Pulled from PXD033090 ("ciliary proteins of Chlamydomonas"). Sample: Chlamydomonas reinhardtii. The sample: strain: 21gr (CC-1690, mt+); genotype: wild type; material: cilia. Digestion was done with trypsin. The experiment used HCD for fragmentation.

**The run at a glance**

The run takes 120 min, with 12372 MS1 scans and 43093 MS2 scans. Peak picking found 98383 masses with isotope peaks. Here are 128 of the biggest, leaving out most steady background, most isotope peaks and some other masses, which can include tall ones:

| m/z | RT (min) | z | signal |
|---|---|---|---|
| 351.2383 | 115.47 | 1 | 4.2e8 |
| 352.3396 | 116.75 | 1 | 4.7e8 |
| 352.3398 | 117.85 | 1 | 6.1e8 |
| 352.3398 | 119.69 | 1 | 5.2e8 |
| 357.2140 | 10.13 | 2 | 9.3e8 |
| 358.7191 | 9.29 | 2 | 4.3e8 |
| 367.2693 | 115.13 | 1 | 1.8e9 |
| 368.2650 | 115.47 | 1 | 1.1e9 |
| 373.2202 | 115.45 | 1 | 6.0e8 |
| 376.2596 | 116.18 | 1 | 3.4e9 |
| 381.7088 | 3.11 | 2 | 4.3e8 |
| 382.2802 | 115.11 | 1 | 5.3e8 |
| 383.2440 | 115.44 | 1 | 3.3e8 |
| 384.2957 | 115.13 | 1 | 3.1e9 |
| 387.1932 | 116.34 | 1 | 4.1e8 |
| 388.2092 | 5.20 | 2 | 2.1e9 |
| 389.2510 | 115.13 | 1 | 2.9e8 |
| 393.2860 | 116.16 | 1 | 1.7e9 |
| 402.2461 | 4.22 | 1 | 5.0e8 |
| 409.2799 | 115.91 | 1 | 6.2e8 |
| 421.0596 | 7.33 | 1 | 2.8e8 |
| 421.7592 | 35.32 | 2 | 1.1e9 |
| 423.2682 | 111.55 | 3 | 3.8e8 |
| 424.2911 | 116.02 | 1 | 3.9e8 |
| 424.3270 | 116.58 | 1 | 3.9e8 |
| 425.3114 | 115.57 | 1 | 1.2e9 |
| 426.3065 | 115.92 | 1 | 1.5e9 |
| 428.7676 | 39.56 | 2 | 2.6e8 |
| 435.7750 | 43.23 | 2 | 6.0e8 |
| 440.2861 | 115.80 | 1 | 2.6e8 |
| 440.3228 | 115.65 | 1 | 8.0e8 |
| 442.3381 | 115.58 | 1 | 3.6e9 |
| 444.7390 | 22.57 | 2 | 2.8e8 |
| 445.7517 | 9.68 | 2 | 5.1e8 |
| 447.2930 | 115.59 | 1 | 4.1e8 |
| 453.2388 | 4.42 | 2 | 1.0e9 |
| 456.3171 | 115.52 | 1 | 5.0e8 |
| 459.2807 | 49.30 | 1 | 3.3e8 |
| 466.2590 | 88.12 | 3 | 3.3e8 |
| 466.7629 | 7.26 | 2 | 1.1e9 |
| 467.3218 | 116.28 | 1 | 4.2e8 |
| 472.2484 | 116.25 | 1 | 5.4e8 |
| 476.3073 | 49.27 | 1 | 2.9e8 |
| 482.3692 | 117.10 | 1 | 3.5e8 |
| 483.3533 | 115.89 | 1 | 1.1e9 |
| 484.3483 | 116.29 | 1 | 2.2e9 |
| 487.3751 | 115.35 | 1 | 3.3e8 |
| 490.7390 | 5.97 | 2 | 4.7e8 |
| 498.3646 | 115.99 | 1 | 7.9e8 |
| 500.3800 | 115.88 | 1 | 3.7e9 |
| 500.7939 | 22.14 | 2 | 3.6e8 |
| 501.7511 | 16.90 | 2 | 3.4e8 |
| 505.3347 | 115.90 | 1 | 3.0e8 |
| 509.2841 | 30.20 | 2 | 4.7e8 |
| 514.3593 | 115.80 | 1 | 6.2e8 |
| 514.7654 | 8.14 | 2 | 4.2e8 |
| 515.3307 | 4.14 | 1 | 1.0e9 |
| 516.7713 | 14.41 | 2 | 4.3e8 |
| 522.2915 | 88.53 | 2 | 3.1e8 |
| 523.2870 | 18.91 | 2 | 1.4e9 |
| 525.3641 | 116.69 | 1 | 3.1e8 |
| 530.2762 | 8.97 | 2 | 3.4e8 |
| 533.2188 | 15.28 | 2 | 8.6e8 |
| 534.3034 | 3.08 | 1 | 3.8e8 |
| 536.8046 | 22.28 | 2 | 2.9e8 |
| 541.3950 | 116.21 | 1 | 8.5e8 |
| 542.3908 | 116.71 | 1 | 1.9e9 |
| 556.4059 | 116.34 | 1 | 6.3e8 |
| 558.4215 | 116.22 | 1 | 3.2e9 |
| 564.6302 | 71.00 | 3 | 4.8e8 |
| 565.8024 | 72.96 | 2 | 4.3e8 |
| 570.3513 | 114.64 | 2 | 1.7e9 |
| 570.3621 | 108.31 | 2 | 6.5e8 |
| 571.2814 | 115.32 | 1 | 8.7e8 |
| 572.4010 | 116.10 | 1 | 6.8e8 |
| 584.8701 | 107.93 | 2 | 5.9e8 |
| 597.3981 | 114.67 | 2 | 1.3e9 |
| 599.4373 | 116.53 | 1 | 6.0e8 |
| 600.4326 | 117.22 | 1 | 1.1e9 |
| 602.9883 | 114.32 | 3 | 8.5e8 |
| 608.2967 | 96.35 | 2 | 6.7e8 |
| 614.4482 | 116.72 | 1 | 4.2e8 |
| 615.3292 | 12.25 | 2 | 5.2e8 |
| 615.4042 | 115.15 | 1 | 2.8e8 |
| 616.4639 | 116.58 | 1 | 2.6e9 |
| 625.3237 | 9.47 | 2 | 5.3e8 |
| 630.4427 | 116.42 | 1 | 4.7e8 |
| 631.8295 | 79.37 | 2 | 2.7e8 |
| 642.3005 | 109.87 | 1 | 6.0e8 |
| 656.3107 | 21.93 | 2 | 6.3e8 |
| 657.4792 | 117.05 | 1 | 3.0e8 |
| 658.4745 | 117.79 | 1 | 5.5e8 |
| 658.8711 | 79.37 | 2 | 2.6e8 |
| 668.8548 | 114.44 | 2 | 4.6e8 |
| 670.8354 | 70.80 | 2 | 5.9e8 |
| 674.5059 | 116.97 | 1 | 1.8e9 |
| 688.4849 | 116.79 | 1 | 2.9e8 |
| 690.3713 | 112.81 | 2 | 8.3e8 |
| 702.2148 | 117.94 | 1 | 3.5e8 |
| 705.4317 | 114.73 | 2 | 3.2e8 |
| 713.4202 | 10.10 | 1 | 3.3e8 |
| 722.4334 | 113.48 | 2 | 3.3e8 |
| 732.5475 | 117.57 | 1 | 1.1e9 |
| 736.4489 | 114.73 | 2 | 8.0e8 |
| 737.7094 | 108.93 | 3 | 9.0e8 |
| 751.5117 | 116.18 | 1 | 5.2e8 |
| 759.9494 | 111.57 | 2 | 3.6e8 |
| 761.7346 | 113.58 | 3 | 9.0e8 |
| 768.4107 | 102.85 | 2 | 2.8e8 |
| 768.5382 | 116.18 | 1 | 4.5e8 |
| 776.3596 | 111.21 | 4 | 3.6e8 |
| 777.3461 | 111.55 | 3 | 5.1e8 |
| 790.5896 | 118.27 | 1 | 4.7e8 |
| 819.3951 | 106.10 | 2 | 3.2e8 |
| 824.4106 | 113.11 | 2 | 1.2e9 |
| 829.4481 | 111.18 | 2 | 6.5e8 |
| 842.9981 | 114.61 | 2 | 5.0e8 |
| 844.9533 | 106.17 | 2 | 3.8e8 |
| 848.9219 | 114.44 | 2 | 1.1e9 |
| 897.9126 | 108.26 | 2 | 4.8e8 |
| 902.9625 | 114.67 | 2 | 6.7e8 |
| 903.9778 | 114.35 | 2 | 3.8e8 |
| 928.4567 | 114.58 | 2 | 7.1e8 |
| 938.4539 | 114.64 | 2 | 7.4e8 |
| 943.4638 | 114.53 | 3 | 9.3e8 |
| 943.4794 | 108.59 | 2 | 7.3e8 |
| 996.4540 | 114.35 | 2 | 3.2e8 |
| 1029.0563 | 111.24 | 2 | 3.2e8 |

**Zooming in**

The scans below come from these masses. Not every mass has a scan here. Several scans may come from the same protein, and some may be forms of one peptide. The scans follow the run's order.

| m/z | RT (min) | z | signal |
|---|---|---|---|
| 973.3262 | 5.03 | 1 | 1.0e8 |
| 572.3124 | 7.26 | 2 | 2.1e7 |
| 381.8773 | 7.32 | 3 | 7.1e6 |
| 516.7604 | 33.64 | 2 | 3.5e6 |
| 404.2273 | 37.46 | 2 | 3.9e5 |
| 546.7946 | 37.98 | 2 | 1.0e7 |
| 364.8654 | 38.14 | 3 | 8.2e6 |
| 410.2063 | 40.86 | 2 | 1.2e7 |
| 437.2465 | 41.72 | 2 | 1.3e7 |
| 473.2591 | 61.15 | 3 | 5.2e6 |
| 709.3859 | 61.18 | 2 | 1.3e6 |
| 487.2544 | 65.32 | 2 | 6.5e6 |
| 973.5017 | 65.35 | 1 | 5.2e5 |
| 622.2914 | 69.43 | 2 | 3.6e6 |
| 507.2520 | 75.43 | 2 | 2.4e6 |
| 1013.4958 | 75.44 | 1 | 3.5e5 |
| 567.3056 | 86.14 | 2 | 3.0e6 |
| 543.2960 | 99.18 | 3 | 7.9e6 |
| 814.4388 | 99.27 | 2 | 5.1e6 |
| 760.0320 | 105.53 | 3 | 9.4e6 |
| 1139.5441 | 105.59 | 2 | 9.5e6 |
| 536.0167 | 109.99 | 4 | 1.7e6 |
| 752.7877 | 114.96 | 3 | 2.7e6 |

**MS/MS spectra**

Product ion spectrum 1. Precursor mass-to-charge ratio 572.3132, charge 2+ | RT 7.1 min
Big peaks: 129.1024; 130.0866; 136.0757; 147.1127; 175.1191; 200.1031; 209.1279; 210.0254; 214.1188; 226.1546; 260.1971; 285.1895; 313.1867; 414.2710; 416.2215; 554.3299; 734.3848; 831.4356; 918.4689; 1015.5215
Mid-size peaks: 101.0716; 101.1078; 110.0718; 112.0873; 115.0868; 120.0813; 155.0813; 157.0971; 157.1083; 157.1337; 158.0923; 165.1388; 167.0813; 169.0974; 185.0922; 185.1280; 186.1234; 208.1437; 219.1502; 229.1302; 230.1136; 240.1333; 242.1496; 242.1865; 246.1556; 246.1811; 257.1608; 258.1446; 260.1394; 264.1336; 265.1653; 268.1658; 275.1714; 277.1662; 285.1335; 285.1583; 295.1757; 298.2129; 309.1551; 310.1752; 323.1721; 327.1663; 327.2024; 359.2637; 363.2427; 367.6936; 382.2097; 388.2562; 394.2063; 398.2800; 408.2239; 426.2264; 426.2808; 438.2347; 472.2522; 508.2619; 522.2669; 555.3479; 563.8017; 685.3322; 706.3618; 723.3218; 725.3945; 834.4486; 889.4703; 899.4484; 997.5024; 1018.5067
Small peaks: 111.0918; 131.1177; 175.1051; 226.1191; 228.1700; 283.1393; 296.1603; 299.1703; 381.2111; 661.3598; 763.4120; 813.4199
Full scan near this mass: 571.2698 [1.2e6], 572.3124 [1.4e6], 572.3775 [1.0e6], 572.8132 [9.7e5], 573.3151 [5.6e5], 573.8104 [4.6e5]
Assignments: 147.1127 [y(1)] | 310.1752 [y(2)] | 381.2111 [y(3)] | 438.2347 [y(4)] | 734.3848 [y(7)] | 367.6936 [y(7)^2+] | 831.4356 [y(8)] | 416.2215 [y(8)^2+] | 918.4689 [y(9)] | 1015.5215 [y(10)] | 508.2619 [y(10)^2+] | 226.1546 [b(2)] | 313.1867 [b(3)] | 763.4120 [b(8)] | 382.2097 [b(8)^2+] | 834.4486 [b(9)] | 997.5024 [b(10)] | 129.1024 [y(1)-H2O] | 130.0866 [y(1)-NH3] | 208.1437 [b(2)-H2O] | 209.1279 [b(2)-NH3] | 295.1757 [b(3)-H2O] | 296.1603 [b(3)-NH3] | 101.1078 [a(1)] | 285.1895 [a(3)] | 563.8017 [precursor-NH3^2+] | 157.0971 [int(PS-CO)] | 167.0813 [int(PS-H2O)] | 185.0922 [int(PS)] | 200.1031 [int(QA)] | 226.1191 [int(PQ)] | 323.1721 [int(PPQ)] | 394.2063 [int(PPQA)] | 522.2669 [int(PPQAGA)] | 101.0716 [imm Q] | 136.0757 [imm Y]
Peptide matches:
1. KPSPPQAGAYK (near certain, 99%)
Protein: Parkin-co-regulated gene product (PACRG, B1B601)

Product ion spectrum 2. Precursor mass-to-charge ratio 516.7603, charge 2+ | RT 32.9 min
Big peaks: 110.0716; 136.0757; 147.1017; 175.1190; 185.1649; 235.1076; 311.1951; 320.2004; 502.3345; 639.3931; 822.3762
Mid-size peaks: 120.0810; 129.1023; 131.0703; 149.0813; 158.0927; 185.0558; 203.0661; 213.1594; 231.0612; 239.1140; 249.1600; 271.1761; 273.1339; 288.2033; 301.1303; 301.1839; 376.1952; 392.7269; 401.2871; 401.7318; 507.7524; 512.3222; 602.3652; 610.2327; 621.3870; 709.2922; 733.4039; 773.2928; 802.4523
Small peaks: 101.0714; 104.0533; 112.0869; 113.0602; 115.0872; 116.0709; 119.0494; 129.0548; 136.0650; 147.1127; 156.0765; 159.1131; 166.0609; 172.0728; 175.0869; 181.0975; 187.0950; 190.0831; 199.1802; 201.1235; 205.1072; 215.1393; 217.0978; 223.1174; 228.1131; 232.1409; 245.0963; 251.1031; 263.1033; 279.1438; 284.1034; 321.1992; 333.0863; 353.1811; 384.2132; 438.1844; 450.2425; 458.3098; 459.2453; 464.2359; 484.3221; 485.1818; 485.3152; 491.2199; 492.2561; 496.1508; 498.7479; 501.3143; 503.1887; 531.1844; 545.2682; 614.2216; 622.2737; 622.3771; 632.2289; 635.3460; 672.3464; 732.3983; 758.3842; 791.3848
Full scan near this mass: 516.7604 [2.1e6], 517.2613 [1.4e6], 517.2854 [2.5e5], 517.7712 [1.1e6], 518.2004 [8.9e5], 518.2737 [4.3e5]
Assignments: 175.1190 [y(1)] | 288.2033 [y(2)] | 401.2871 [y(3)] | 502.3345 [y(4)] | 639.3931 [y(5)] | 320.2004 [y(5)^2+] | 802.4523 [y(6)] | 401.7318 [y(6)^2+] | 459.2453 [y(7)^2+] | 231.0612 [b(2)] | 531.1844 [b(4)] | 632.2289 [b(5)] | 158.0927 [y(1)-NH3] | 271.1761 [y(2)-NH3] | 484.3221 [y(4)-H2O] | 621.3870 [y(5)-H2O] | 311.1951 [y(5)-H2O^2+] | 392.7269 [y(6)-H2O^2+] | 450.2425 [y(7)-H2O^2+] | 614.2216 [b(5)-H2O] | 203.0661 [a(2)] | 503.1887 [a(4)] | 507.7524 [precursor-H2O^2+] | 215.1393 [int(TL)] | 239.1140 [int(HT)] | 273.1339 [int(YH-CO)] | 301.1303 [int(YH)] | 110.0716 [imm H] | 112.0869 [imm R-NH3] | 136.0757 [imm Y]
Peptide matches:
1. DDYHTLLR (near certain, 99%)
Protein: Dynein regulatory complex protein 8 (DRC8, A8J3A0)

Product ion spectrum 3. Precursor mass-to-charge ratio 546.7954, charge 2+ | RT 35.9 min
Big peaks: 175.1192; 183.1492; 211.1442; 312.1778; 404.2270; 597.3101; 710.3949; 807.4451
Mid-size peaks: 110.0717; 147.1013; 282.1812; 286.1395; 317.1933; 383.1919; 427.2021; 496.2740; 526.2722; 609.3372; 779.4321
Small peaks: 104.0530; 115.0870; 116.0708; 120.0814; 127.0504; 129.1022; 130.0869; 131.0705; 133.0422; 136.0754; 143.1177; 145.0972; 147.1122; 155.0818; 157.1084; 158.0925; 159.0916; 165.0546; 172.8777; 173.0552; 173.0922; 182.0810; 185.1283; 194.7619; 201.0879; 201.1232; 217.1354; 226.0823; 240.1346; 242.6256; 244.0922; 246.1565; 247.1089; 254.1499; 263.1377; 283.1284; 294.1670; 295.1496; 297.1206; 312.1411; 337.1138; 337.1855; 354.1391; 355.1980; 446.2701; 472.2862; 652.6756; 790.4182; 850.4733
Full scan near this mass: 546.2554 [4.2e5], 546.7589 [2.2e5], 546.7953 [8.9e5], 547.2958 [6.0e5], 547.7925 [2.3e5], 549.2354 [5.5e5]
Assignments: 175.1192 [y(1)] | 312.1778 [y(2)] | 427.2021 [y(3)] | 526.2722 [y(4)] | 597.3101 [y(5)] | 710.3949 [y(6)] | 807.4451 [y(7)] | 404.2270 [y(7)^2+] | 173.0552 [b(2)] | 286.1395 [b(3)] | 383.1919 [b(4)] | 496.2740 [b(5)] | 157.1084 [y(1)-H2O] | 158.0925 [y(1)-NH3] | 294.1670 [y(2)-H2O] | 295.1496 [y(2)-NH3] | 790.4182 [y(7)-NH3] | 355.1980 [a(4)] | 183.1492 [int(LP-CO)] | 185.1283 [int(IA)] | 211.1442 [int(LP)] | 282.1812 [int(PIA)] | 110.0717 [imm H]
Peptide matches:
1. GDLPIAVDHR (near certain, 99%)
Protein: Parkin-co-regulated gene product (PACRG, B1B601)

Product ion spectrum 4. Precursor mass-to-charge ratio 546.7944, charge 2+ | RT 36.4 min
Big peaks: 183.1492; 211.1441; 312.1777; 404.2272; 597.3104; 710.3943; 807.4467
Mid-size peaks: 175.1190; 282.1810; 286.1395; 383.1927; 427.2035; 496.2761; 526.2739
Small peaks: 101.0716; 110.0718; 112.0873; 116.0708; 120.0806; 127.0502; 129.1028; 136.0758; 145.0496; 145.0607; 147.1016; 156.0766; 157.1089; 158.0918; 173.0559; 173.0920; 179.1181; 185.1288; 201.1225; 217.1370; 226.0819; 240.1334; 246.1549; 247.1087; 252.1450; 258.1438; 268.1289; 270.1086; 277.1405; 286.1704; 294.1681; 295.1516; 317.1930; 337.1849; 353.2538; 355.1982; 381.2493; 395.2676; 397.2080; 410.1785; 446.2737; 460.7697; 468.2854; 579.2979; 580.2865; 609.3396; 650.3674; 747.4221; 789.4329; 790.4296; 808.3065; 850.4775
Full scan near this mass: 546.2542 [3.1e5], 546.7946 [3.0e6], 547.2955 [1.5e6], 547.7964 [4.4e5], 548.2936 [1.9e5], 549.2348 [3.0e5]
Same precursor as scan 3. Recurring here: that scan's y(1), y(2), y(3), y(4), y(5), y(6), y(7) and y(7)^2+.
Assignments: 175.1190 [y(1)] | 312.1777 [y(2)] | 427.2035 [y(3)] | 526.2739 [y(4)] | 597.3104 [y(5)] | 710.3943 [y(6)] | 807.4467 [y(7)] | 404.2272 [y(7)^2+] | 460.7697 [y(8)^2+] | 173.0559 [b(2)] | 286.1395 [b(3)] | 383.1927 [b(4)] | 496.2761 [b(5)] | 157.1089 [y(1)-H2O] | 158.0918 [y(1)-NH3] | 294.1681 [y(2)-H2O] | 295.1516 [y(2)-NH3] | 410.1785 [y(3)-NH3] | 579.2979 [y(5)-H2O] | 580.2865 [y(5)-NH3] | 789.4329 [y(7)-H2O] | 268.1289 [b(3)-H2O] | 145.0607 [a(2)] | 258.1438 [a(3)] | 355.1982 [a(4)] | 183.1492 [int(LP-CO)] | 185.1288 [int(IA)] | 211.1441 [int(LP)] | 282.1810 [int(PIA)] | 381.2493 [int(PIAV)] | 395.2676 [int(LPIA)] | 110.0718 [imm H] | 112.0873 [imm R-NH3]
Peptide matches:
1. GDLPIAVDHR (near certain, 99%)
Protein: Parkin-co-regulated gene product (PACRG, B1B601)

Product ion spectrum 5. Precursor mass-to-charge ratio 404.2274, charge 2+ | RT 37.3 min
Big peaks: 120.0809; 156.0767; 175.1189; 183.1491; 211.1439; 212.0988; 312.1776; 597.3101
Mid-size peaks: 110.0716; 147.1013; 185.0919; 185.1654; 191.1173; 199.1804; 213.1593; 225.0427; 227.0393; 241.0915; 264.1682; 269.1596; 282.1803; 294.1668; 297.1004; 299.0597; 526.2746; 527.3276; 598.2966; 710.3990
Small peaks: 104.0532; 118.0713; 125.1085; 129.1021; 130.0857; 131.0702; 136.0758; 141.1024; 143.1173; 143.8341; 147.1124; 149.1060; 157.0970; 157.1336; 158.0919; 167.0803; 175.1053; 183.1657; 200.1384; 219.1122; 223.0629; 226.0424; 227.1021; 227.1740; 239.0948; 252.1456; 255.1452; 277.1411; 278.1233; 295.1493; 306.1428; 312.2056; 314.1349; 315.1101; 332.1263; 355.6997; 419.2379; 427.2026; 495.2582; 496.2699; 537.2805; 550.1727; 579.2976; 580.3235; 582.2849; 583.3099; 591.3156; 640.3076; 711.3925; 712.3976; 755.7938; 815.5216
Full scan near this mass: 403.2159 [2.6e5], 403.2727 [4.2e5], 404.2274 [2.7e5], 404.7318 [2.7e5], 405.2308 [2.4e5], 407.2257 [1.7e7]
Relative to scan 4, this peptide measures about 285.13 Da lighter. Recurring here: scan 4's y(1), y(2), y(3), y(4), y(5) and y(6). Moved by the same mass: that scan's b(5) to 211.1439 (b(2) here).
Assignments: 175.1189 [y(1)] | 312.1776 [y(2)] | 427.2026 [y(3)] | 526.2746 [y(4)] | 597.3101 [y(5)] | 710.3990 [y(6)] | 355.6997 [y(6)^2+] | 211.1439 [b(2)] | 282.1803 [b(3)] | 496.2699 [b(5)] | 158.0919 [y(1)-NH3] | 294.1668 [y(2)-H2O] | 295.1493 [y(2)-NH3] | 579.2976 [y(5)-H2O] | 264.1682 [b(3)-H2O] | 183.1491 [a(2)] | 110.0716 [imm H]
Peptide matches:
1. PIAVDHR (near certain, 99%)
Protein: Parkin-co-regulated gene product (PACRG, B1B601)

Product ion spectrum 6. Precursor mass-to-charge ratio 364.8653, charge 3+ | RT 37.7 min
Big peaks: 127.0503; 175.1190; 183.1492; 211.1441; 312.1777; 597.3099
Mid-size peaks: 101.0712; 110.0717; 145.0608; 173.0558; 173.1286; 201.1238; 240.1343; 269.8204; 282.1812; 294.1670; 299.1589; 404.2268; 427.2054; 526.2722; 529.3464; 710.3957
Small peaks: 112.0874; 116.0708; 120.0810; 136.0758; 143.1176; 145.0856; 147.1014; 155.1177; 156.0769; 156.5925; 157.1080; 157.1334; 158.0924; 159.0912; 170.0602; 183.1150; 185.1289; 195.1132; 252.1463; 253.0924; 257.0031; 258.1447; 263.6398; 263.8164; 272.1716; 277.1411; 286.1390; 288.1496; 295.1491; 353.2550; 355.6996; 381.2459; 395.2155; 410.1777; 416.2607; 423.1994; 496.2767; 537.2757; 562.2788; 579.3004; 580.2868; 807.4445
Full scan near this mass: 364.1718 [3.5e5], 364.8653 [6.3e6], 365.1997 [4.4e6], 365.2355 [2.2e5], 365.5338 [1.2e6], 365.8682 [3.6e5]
The same neutral mass as scan 4, in a different charge state. The peaks in common include that scan's y(1), y(2), y(3), y(4), y(5), y(6), y(7) and y(7)^2+.
Assignments: 175.1190 [y(1)] | 312.1777 [y(2)] | 156.5925 [y(2)^2+] | 427.2054 [y(3)] | 526.2722 [y(4)] | 263.6398 [y(4)^2+] | 597.3099 [y(5)] | 299.1589 [y(5)^2+] | 710.3957 [y(6)] | 355.6996 [y(6)^2+] | 807.4445 [y(7)] | 404.2268 [y(7)^2+] | 269.8204 [y(7)^3+] | 173.0558 [b(2)] | 286.1390 [b(3)] | 496.2767 [b(5)] | 157.1080 [y(1)-H2O] | 158.0924 [y(1)-NH3] | 294.1670 [y(2)-H2O] | 295.1491 [y(2)-NH3] | 410.1777 [y(3)-NH3] | 579.3004 [y(5)-H2O] | 580.2868 [y(5)-NH3] | 145.0608 [a(2)] | 258.1447 [a(3)] | 157.1334 [int(IA-CO)] | 183.1492 [int(LP-CO)] | 185.1289 [int(IA)] | 211.1441 [int(LP)] | 253.0924 [int(DH)] | 282.1812 [int(PIA)] | 423.1994 [int(AVDH)] | 110.0717 [imm H] | 112.0874 [imm R-NH3]
Peptide matches:
1. GDLPIAVDHR (near certain, 99%)
Protein: Parkin-co-regulated gene product (PACRG, B1B601)

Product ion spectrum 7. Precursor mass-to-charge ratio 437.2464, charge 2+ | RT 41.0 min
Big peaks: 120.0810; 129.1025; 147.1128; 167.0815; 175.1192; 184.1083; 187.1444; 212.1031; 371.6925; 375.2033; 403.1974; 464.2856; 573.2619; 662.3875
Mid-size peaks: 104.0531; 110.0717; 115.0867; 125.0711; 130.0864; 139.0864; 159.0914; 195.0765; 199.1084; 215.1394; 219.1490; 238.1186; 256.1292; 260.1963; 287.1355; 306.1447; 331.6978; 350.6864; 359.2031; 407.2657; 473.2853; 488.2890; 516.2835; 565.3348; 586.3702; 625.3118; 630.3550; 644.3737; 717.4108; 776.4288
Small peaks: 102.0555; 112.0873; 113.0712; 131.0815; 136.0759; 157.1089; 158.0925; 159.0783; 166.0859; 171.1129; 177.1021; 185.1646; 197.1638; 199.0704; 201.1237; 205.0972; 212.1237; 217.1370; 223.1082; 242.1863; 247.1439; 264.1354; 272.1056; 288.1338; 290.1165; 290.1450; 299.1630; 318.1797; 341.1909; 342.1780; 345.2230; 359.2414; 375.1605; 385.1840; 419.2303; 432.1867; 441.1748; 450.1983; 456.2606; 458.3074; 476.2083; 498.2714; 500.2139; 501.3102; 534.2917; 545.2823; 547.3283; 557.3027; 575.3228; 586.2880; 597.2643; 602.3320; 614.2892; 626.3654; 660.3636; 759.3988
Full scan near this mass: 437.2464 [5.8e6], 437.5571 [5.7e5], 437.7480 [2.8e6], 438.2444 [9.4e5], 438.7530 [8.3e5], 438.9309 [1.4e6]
Assignments: 147.1128 [y(1)] | 260.1963 [y(2)] | 407.2657 [y(3)] | 464.2856 [y(4)] | 565.3348 [y(5)] | 662.3875 [y(6)] | 331.6978 [y(6)^2+] | 776.4288 [y(7)] | 212.1031 [b(2)] | 614.2892 [b(6)] | 129.1025 [y(1)-H2O] | 130.0864 [y(1)-NH3] | 242.1863 [y(2)-H2O] | 547.3283 [y(5)-H2O] | 644.3737 [y(6)-H2O] | 759.3988 [y(7)-NH3] | 195.0765 [b(2)-NH3] | 450.1983 [b(5)-NH3] | 597.2643 [b(6)-NH3] | 184.1083 [a(2)] | 131.0815 [int(TG-CO)] | 159.0783 [int(TG)] | 171.1129 [int(PT-CO)] | 177.1021 [int(GF-CO)] | 199.1084 [int(PT)] | 205.0972 [int(GF)] | 238.1186 [int(PTG-H2O)] | 256.1292 [int(PTG)] | 288.1338 [int(TGF-H2O)] | 306.1447 [int(TGF)] | 318.1797 [int(GFL)] | 403.1974 [int(PTGF)] | 419.2303 [int(TGFL)] | 516.2835 [int(PTGFL)] | 120.0810 [imm F]
Peptide matches:
1. PNPTGFLK (near certain, 99%)
Protein: Parkin-co-regulated gene product (PACRG, B1B601)

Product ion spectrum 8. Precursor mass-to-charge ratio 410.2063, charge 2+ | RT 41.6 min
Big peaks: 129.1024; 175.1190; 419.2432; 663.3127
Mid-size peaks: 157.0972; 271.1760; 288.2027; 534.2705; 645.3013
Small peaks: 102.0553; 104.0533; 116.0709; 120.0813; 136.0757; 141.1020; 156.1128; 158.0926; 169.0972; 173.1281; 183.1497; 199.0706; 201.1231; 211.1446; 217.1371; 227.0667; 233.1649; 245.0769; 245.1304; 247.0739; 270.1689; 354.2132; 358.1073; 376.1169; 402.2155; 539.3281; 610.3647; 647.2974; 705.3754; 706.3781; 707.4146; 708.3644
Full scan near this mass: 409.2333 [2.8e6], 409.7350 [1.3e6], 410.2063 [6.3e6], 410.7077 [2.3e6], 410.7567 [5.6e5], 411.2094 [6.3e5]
Assignments: 175.1190 [y(1)] | 288.2027 [y(2)] | 419.2432 [y(3)] | 534.2705 [y(4)] | 663.3127 [y(5)] | 157.0972 [b(2)] | 158.0926 [y(1)-NH3] | 271.1760 [y(2)-NH3] | 402.2155 [y(3)-NH3] | 129.1024 [a(2)] | 217.1371 [int(ML-CO)] | 227.0667 [int(ED-H2O)] | 245.0769 [int(ED)] | 245.1304 [int(ML)] | 247.0739 [int(DM)] | 358.1073 [int(EDM-H2O)] | 376.1169 [int(EDM)] | 102.0553 [imm E] | 104.0533 [imm M]
Peptide matches:
1. GVEDMLR (near certain, 99%)
Protein: Parkin-co-regulated gene product (PACRG, B1B601)

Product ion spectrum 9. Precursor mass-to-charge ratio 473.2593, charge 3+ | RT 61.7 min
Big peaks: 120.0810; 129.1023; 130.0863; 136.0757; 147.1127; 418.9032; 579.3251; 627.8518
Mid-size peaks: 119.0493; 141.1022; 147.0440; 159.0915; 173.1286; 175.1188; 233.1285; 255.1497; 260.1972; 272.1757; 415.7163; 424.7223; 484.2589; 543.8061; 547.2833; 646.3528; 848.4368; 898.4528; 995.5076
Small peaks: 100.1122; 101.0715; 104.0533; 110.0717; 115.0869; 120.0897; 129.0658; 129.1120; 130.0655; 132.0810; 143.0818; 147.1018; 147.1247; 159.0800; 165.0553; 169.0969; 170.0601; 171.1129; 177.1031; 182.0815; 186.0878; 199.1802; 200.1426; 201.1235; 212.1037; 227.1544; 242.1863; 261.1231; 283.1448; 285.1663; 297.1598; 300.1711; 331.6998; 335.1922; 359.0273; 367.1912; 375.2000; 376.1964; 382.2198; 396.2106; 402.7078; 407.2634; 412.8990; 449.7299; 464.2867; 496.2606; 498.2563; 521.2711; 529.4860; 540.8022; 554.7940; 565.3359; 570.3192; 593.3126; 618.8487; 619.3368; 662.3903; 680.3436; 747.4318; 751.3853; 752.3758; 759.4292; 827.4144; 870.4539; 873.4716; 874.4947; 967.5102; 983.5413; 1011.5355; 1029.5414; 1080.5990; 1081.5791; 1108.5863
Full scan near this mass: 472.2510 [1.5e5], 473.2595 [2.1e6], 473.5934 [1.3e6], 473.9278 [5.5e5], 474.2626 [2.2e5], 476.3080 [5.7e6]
Against scan 7, the neutral mass is about 544.28 Da heavier. Shared peaks include that scan's y(1), y(2), y(3), y(4), y(5), y(6) and y(6)^2+.
Assignments: 147.1127 [y(1)] | 260.1972 [y(2)] | 407.2634 [y(3)] | 464.2867 [y(4)] | 565.3359 [y(5)] | 662.3903 [y(6)] | 331.6998 [y(6)^2+] | 543.8061 [y(10)^2+] | 579.3251 [y(11)^2+] | 627.8518 [y(12)^2+] | 418.9032 [y(12)^3+] | 261.1231 [b(2)] | 129.1023 [y(1)-H2O] | 130.0863 [y(1)-NH3] | 242.1863 [y(2)-H2O] | 570.3192 [y(11)-H2O^2+] | 618.8487 [y(12)-H2O^2+] | 619.3368 [y(12)-NH3^2+] | 233.1285 [a(2)] | 101.0715 [int(AG-CO)] | 129.0658 [int(AG)] | 141.1022 [int(PA-CO)] | 169.0969 [int(PA)] | 212.1037 [int(PN)] | 285.1663 [int(AGR)] | 382.2198 [int(PAGR)] | 593.3126 [int(PAGRPN)] | 120.0810 [imm F] | 129.1120 [imm R] | 136.0757 [imm Y]
Peptide matches:
1. YPAGRPNPTGFLK (near certain, 99%)
Protein: Parkin-co-regulated gene product (PACRG, B1B601)

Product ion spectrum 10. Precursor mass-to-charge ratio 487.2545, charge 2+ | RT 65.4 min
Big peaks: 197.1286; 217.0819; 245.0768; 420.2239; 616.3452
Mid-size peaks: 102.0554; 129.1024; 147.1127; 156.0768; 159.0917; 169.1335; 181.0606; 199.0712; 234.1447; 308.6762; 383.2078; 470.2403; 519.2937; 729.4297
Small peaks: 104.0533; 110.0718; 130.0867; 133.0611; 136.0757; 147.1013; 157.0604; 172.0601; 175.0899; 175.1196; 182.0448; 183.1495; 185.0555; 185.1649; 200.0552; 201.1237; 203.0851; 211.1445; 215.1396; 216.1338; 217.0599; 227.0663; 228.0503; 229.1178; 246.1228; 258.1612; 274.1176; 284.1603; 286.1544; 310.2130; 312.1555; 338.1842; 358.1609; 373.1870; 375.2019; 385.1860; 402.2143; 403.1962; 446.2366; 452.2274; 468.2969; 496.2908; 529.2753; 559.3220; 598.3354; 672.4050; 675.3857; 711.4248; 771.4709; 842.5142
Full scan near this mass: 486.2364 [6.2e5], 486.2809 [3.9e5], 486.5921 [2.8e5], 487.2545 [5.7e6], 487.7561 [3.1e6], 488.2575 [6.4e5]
Assignments: 147.1127 [y(1)] | 234.1447 [y(2)] | 420.2239 [y(3)] | 519.2937 [y(4)] | 616.3452 [y(5)] | 308.6762 [y(5)^2+] | 729.4297 [y(6)] | 245.0768 [b(2)] | 358.1609 [b(3)] | 129.1024 [y(1)-H2O] | 130.0867 [y(1)-NH3] | 216.1338 [y(2)-H2O] | 402.2143 [y(3)-H2O] | 403.1962 [y(3)-NH3] | 598.3354 [y(5)-H2O] | 711.4248 [y(6)-H2O] | 227.0663 [b(2)-H2O] | 217.0819 [a(2)] | 169.1335 [int(PV-CO)] | 183.1495 [int(LP-CO)] | 197.1286 [int(PV)] | 211.1445 [int(LP)] | 246.1228 [int(WS-CO)] | 258.1612 [int(VW-CO)] | 274.1176 [int(WS)] | 286.1544 [int(VW)] | 310.2130 [int(LPV)] | 373.1870 [int(VWS)] | 383.2078 [int(PVW)] | 470.2403 [int(PVWS)] | 496.2908 [int(LPVW)] | 102.0554 [imm E] | 159.0917 [imm W]
Peptide matches:
1. DELPVWSK (near certain, 99%)
Protein: Parkin-co-regulated gene product (PACRG, B1B601)

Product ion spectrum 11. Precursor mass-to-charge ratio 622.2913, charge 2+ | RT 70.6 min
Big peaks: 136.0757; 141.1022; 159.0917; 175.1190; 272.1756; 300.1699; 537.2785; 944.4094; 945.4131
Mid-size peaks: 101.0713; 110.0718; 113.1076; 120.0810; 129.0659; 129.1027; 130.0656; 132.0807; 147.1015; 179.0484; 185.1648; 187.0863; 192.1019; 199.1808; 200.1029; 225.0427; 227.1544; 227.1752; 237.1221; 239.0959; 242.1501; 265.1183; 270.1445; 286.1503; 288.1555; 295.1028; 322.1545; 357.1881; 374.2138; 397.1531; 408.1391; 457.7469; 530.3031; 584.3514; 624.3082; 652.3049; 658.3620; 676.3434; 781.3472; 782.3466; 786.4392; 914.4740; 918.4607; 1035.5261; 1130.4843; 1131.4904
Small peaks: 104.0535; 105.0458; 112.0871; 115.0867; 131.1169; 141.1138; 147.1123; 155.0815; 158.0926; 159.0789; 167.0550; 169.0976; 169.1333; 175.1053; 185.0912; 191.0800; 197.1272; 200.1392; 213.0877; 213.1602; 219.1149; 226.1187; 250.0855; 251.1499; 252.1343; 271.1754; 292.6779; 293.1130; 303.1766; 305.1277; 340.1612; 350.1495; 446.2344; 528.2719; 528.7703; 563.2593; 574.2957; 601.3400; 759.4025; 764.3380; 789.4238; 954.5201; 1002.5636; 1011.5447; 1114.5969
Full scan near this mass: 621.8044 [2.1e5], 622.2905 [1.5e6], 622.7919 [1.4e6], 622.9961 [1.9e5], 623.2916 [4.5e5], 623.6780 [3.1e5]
Assignments: 175.1190 [y(1)] | 303.1766 [y(2)] | 374.2138 [y(3)] | 537.2785 [y(4)] | 652.3049 [y(5)] | 781.3472 [y(6)] | 944.4094 [y(7)] | 1130.4843 [y(8)] | 300.1699 [b(2)] | 158.0926 [y(1)-NH3] | 286.1503 [y(2)-NH3] | 357.1881 [y(3)-NH3] | 272.1756 [a(2)] | 408.1391 [int(YED)] | 101.0713 [imm Q] | 112.0871 [imm R-NH3] | 136.0757 [imm Y] | 159.0917 [imm W]
Peptide matches:
1. IWYEDYAQR (near certain, 99%)
Protein: Dynein regulatory complex protein 8 (DRC8, A8J3A0)

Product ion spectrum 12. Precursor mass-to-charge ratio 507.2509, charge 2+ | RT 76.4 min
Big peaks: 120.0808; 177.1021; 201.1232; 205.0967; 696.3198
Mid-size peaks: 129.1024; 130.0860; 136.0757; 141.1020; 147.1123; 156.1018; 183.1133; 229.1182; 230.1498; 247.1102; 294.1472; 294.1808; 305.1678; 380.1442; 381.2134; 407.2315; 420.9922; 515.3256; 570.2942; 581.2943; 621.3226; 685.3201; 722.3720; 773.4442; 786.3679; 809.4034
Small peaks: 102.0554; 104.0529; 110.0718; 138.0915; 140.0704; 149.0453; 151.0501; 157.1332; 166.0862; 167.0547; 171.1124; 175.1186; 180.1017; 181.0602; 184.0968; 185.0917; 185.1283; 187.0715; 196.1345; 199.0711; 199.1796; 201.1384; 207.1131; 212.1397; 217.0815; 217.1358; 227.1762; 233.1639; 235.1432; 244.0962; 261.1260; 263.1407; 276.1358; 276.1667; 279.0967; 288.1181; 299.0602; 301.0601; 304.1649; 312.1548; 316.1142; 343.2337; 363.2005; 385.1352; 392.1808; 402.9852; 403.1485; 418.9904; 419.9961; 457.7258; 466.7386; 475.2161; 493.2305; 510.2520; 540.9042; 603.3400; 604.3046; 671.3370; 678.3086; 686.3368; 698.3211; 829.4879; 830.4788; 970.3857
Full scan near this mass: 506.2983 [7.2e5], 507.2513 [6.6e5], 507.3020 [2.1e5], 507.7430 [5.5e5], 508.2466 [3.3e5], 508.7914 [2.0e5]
Assignments: 147.1123 [y(1)] | 294.1808 [y(2)] | 381.2134 [y(3)] | 510.2520 [y(4)] | 581.2943 [y(5)] | 696.3198 [y(6)] | 809.4034 [y(7)] | 205.0967 [b(2)] | 129.1024 [y(1)-H2O] | 130.0860 [y(1)-NH3] | 363.2005 [y(3)-H2O] | 493.2305 [y(4)-NH3] | 678.3086 [y(6)-H2O] | 177.1021 [a(2)] | 288.1181 [int(AES)] | 316.1142 [int(DAE)] | 403.1485 [int(DAES)] | 102.0554 [imm E] | 120.0808 [imm F]
Peptide matches:
1. GFIDAESFK (near certain, 99%)
Protein: Dynein regulatory complex protein 8 (DRC8, A8J3A0)

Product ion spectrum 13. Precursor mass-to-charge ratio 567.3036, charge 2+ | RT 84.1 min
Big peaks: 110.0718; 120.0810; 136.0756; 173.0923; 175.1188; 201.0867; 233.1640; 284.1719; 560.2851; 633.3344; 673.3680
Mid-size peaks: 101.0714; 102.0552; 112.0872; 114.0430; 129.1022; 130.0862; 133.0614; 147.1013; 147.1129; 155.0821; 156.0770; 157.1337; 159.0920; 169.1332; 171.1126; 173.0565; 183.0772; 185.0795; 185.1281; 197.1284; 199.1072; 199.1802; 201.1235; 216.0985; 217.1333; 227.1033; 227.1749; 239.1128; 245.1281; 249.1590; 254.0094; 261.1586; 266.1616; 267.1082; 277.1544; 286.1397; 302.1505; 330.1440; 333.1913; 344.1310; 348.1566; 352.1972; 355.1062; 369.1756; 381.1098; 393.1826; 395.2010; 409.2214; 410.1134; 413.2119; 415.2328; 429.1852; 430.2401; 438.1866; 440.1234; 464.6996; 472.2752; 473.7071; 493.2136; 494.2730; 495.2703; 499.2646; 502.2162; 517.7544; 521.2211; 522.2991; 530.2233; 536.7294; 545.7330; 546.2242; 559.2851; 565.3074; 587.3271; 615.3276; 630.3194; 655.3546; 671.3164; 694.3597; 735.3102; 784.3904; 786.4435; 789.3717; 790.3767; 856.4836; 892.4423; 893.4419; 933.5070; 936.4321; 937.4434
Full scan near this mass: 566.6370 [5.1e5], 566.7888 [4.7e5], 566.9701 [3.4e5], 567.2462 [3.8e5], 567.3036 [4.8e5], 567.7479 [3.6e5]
Assignments: 147.1129 [y(1)] | 284.1719 [y(2)] | 413.2119 [y(3)] | 560.2851 [y(4)] | 673.3680 [y(5)] | 786.4435 [y(6)] | 933.5070 [y(7)] | 201.0867 [b(2)] | 348.1566 [b(3)] | 129.1022 [y(1)-H2O] | 130.0862 [y(1)-NH3] | 266.1616 [y(2)-H2O] | 395.2010 [y(3)-H2O] | 655.3546 [y(5)-H2O] | 494.2730 [y(8)-NH3^2+] | 183.0772 [b(2)-H2O] | 330.1440 [b(3)-H2O] | 102.0552 [a(1)] | 173.0923 [a(2)] | 110.0718 [imm H] | 120.0810 [imm F]
Peptide matches:
1. EAFILFEHK (near certain, 99%)
Protein: Dynein regulatory complex protein 8 (DRC8, A8J3A0)

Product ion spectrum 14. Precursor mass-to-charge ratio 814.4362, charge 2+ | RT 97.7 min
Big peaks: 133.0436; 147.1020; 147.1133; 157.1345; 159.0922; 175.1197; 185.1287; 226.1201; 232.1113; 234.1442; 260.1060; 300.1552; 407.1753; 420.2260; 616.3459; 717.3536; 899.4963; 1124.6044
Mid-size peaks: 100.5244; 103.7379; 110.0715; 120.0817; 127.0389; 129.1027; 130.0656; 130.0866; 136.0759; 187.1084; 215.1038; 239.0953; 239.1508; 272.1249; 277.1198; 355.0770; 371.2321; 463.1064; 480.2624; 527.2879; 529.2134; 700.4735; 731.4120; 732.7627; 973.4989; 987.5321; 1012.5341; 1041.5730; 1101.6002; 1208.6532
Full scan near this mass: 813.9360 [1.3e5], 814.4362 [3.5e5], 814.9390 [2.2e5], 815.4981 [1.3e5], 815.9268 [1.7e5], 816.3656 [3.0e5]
Compared with scan 10, this peptide measures about 654.36 Da heavier. Shared peaks include scan 10's y(1), y(2), y(3) and y(5). Moved by the same mass: scan 10's b(3) to 1012.5341 (b(9) here).
Assignments: 147.1133 [y(1)] | 234.1442 [y(2)] | 420.2260 [y(3)] | 616.3459 [y(5)] | 973.4989 [y(8)] | 1101.6002 [y(9)] | 185.1287 [b(2)] | 300.1552 [b(3)] | 527.2879 [b(5)] | 1012.5341 [b(9)] | 1208.6532 [b(11)] | 129.1027 [y(1)-H2O] | 130.0866 [y(1)-NH3] | 157.1345 [a(2)] | 159.0922 [imm W]
Peptide matches:
1. ALDVQKDELPVWSK (near certain, 99%)
Protein: Parkin-co-regulated gene product (PACRG, B1B601)

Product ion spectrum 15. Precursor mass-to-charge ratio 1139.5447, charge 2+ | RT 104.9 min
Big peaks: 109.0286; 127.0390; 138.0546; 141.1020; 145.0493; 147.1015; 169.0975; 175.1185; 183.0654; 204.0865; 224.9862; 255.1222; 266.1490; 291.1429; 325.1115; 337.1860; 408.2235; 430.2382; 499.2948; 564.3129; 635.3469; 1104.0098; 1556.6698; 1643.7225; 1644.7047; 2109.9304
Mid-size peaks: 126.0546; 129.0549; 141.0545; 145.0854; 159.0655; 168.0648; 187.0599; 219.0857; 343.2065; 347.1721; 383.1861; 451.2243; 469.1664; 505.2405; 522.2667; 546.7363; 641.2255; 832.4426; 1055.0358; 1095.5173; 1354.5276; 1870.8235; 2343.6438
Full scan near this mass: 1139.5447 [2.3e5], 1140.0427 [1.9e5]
Assignments: 175.1185 [y(1)] | 343.2065 [y(3)] | 430.2382 [y(4)] | 832.4426 [y(8)] | 1556.6698 [y(15)] | 1643.7225 [y(16)] | 1870.8235 [y(18)] | 1104.0098 [y(22)^2+] | 169.0975 [b(2)] | 266.1490 [b(3)] | 337.1860 [b(4)] | 408.2235 [b(5)] | 522.2667 [b(6)] | 635.3469 [b(7)] | 1095.5173 [y(22)-NH3^2+] | 505.2405 [b(6)-NH3] | 141.1020 [a(2)] | 451.2243 [int(PPAAN)] | 564.3129 [int(PPAANL)]
Peptide matches:
1. APPAANLSGTGSC[+57.0215]FDTTSLSPAR (near certain, 99%)
Protein: Parkin-co-regulated gene product (PACRG, B1B601)

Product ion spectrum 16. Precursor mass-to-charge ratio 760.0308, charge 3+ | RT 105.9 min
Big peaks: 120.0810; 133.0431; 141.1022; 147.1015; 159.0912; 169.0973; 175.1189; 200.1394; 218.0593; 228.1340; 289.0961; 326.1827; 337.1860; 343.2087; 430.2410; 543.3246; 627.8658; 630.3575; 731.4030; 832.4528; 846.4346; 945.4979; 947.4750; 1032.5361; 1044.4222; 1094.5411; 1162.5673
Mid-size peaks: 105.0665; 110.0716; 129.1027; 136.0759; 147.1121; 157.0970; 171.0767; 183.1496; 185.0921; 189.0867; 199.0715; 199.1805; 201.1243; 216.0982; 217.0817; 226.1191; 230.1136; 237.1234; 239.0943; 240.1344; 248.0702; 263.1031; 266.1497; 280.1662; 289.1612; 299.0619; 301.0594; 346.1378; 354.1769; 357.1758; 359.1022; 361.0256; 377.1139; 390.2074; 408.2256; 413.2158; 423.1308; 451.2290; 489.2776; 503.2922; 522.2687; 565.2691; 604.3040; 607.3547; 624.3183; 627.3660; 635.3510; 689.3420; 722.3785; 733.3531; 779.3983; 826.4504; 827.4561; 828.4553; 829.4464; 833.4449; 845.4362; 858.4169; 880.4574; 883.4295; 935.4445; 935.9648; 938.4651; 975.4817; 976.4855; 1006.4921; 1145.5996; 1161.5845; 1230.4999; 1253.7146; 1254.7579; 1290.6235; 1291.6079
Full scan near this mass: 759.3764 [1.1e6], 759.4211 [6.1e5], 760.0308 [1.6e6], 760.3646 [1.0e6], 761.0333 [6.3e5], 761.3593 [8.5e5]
Same neutral mass as scan 15, at another charge. Recurring here: that scan's b(4), b(5), b(6), b(7), y(1), y(3), y(4) and y(8).
Assignments: 175.1189 [y(1)] | 343.2087 [y(3)] | 430.2410 [y(4)] | 543.3246 [y(5)] | 630.3575 [y(6)] | 731.4030 [y(7)] | 832.4528 [y(8)] | 947.4750 [y(9)] | 1094.5411 [y(10)] | 169.0973 [b(2)] | 266.1497 [b(3)] | 337.1860 [b(4)] | 408.2256 [b(5)] | 522.2687 [b(6)] | 635.3510 [b(7)] | 722.3785 [b(8)] | 779.3983 [b(9)] | 880.4574 [b(10)] | 326.1827 [y(3)-NH3] | 413.2158 [y(4)-NH3] | 1006.4921 [b(12)-H2O] | 141.1022 [a(2)] | 607.3547 [a(7)] | 157.0970 [int(SP-CO)] | 171.0767 [int(TS-H2O)] | 185.0921 [int(SP)] | 189.0867 [int(TS)] | 199.0715 [int(DT-H2O)] | 200.1394 [int(NL-CO)] | 201.1243 [int(LS)] | 216.0982 [int(GTG)] | 217.0817 [int(DT)] | 228.1340 [int(NL)] | 240.1344 [int(PAA)] | 248.0702 [int(SC[+57.0215])] | 263.1031 [int(FD)] | 354.1769 [int(PAAN)] | 423.1308 [int(C[+57.0215]FD)] | 451.2290 [int(PPAAN)] | 120.0810 [imm F] | 133.0431 [imm C(cam)]
Peptide matches:
1. APPAANLSGTGSC[+57.0215]FDTTSLSPAR (near certain, 99%)
Protein: Parkin-co-regulated gene product (PACRG, B1B601)

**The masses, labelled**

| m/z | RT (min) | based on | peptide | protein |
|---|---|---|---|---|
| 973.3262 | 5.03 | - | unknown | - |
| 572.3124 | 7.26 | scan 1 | KPSPPQAGAYK | PACRG |
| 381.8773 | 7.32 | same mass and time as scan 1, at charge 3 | KPSPPQAGAYK | PACRG |
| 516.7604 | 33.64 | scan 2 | DDYHTLLR | DRC8 |
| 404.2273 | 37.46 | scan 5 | PIAVDHR | PACRG |
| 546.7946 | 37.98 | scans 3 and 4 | GDLPIAVDHR | PACRG |
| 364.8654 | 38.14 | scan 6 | GDLPIAVDHR | PACRG |
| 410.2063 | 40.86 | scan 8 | GVEDMLR | PACRG |
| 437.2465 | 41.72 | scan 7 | PNPTGFLK | PACRG |
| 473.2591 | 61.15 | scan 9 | YPAGRPNPTGFLK | PACRG |
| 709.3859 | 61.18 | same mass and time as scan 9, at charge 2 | YPAGRPNPTGFLK | PACRG |
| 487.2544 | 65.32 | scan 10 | DELPVWSK | PACRG |
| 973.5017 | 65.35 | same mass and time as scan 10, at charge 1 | DELPVWSK | PACRG |
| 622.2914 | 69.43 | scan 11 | IWYEDYAQR | DRC8 |
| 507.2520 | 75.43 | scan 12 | GFIDAESFK | DRC8 |
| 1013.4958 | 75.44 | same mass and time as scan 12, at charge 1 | GFIDAESFK | DRC8 |
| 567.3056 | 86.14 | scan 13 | EAFILFEHK | DRC8 |
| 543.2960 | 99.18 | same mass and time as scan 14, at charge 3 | ALDVQKDELPVWSK | PACRG |
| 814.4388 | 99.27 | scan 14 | ALDVQKDELPVWSK | PACRG |
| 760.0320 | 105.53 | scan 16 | APPAANLSGTGSC[+57.0215]FDTTSLSPAR | PACRG |
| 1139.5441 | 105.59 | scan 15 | APPAANLSGTGSC[+57.0215]FDTTSLSPAR | PACRG |
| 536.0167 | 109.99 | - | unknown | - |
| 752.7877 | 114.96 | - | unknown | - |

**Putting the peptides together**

- Scans 1, 3, 4, 5, 6, 7, 8, 9, 10, 14, 15 and 16: 9 peptides of Parkin-co-regulated gene product (PACRG, B1B601). These scans cover residues 23-45, 51-64, 71-83, 101-111, 128-137 and 179-185 of its 307 residues.
- Scans 2, 11, 12 and 13: 4 peptides of Dynein regulatory complex protein 8 (DRC8, A8J3A0). These scans cover residues 17-25, 95-102, 113-121 and 150-158 of its 166 residues.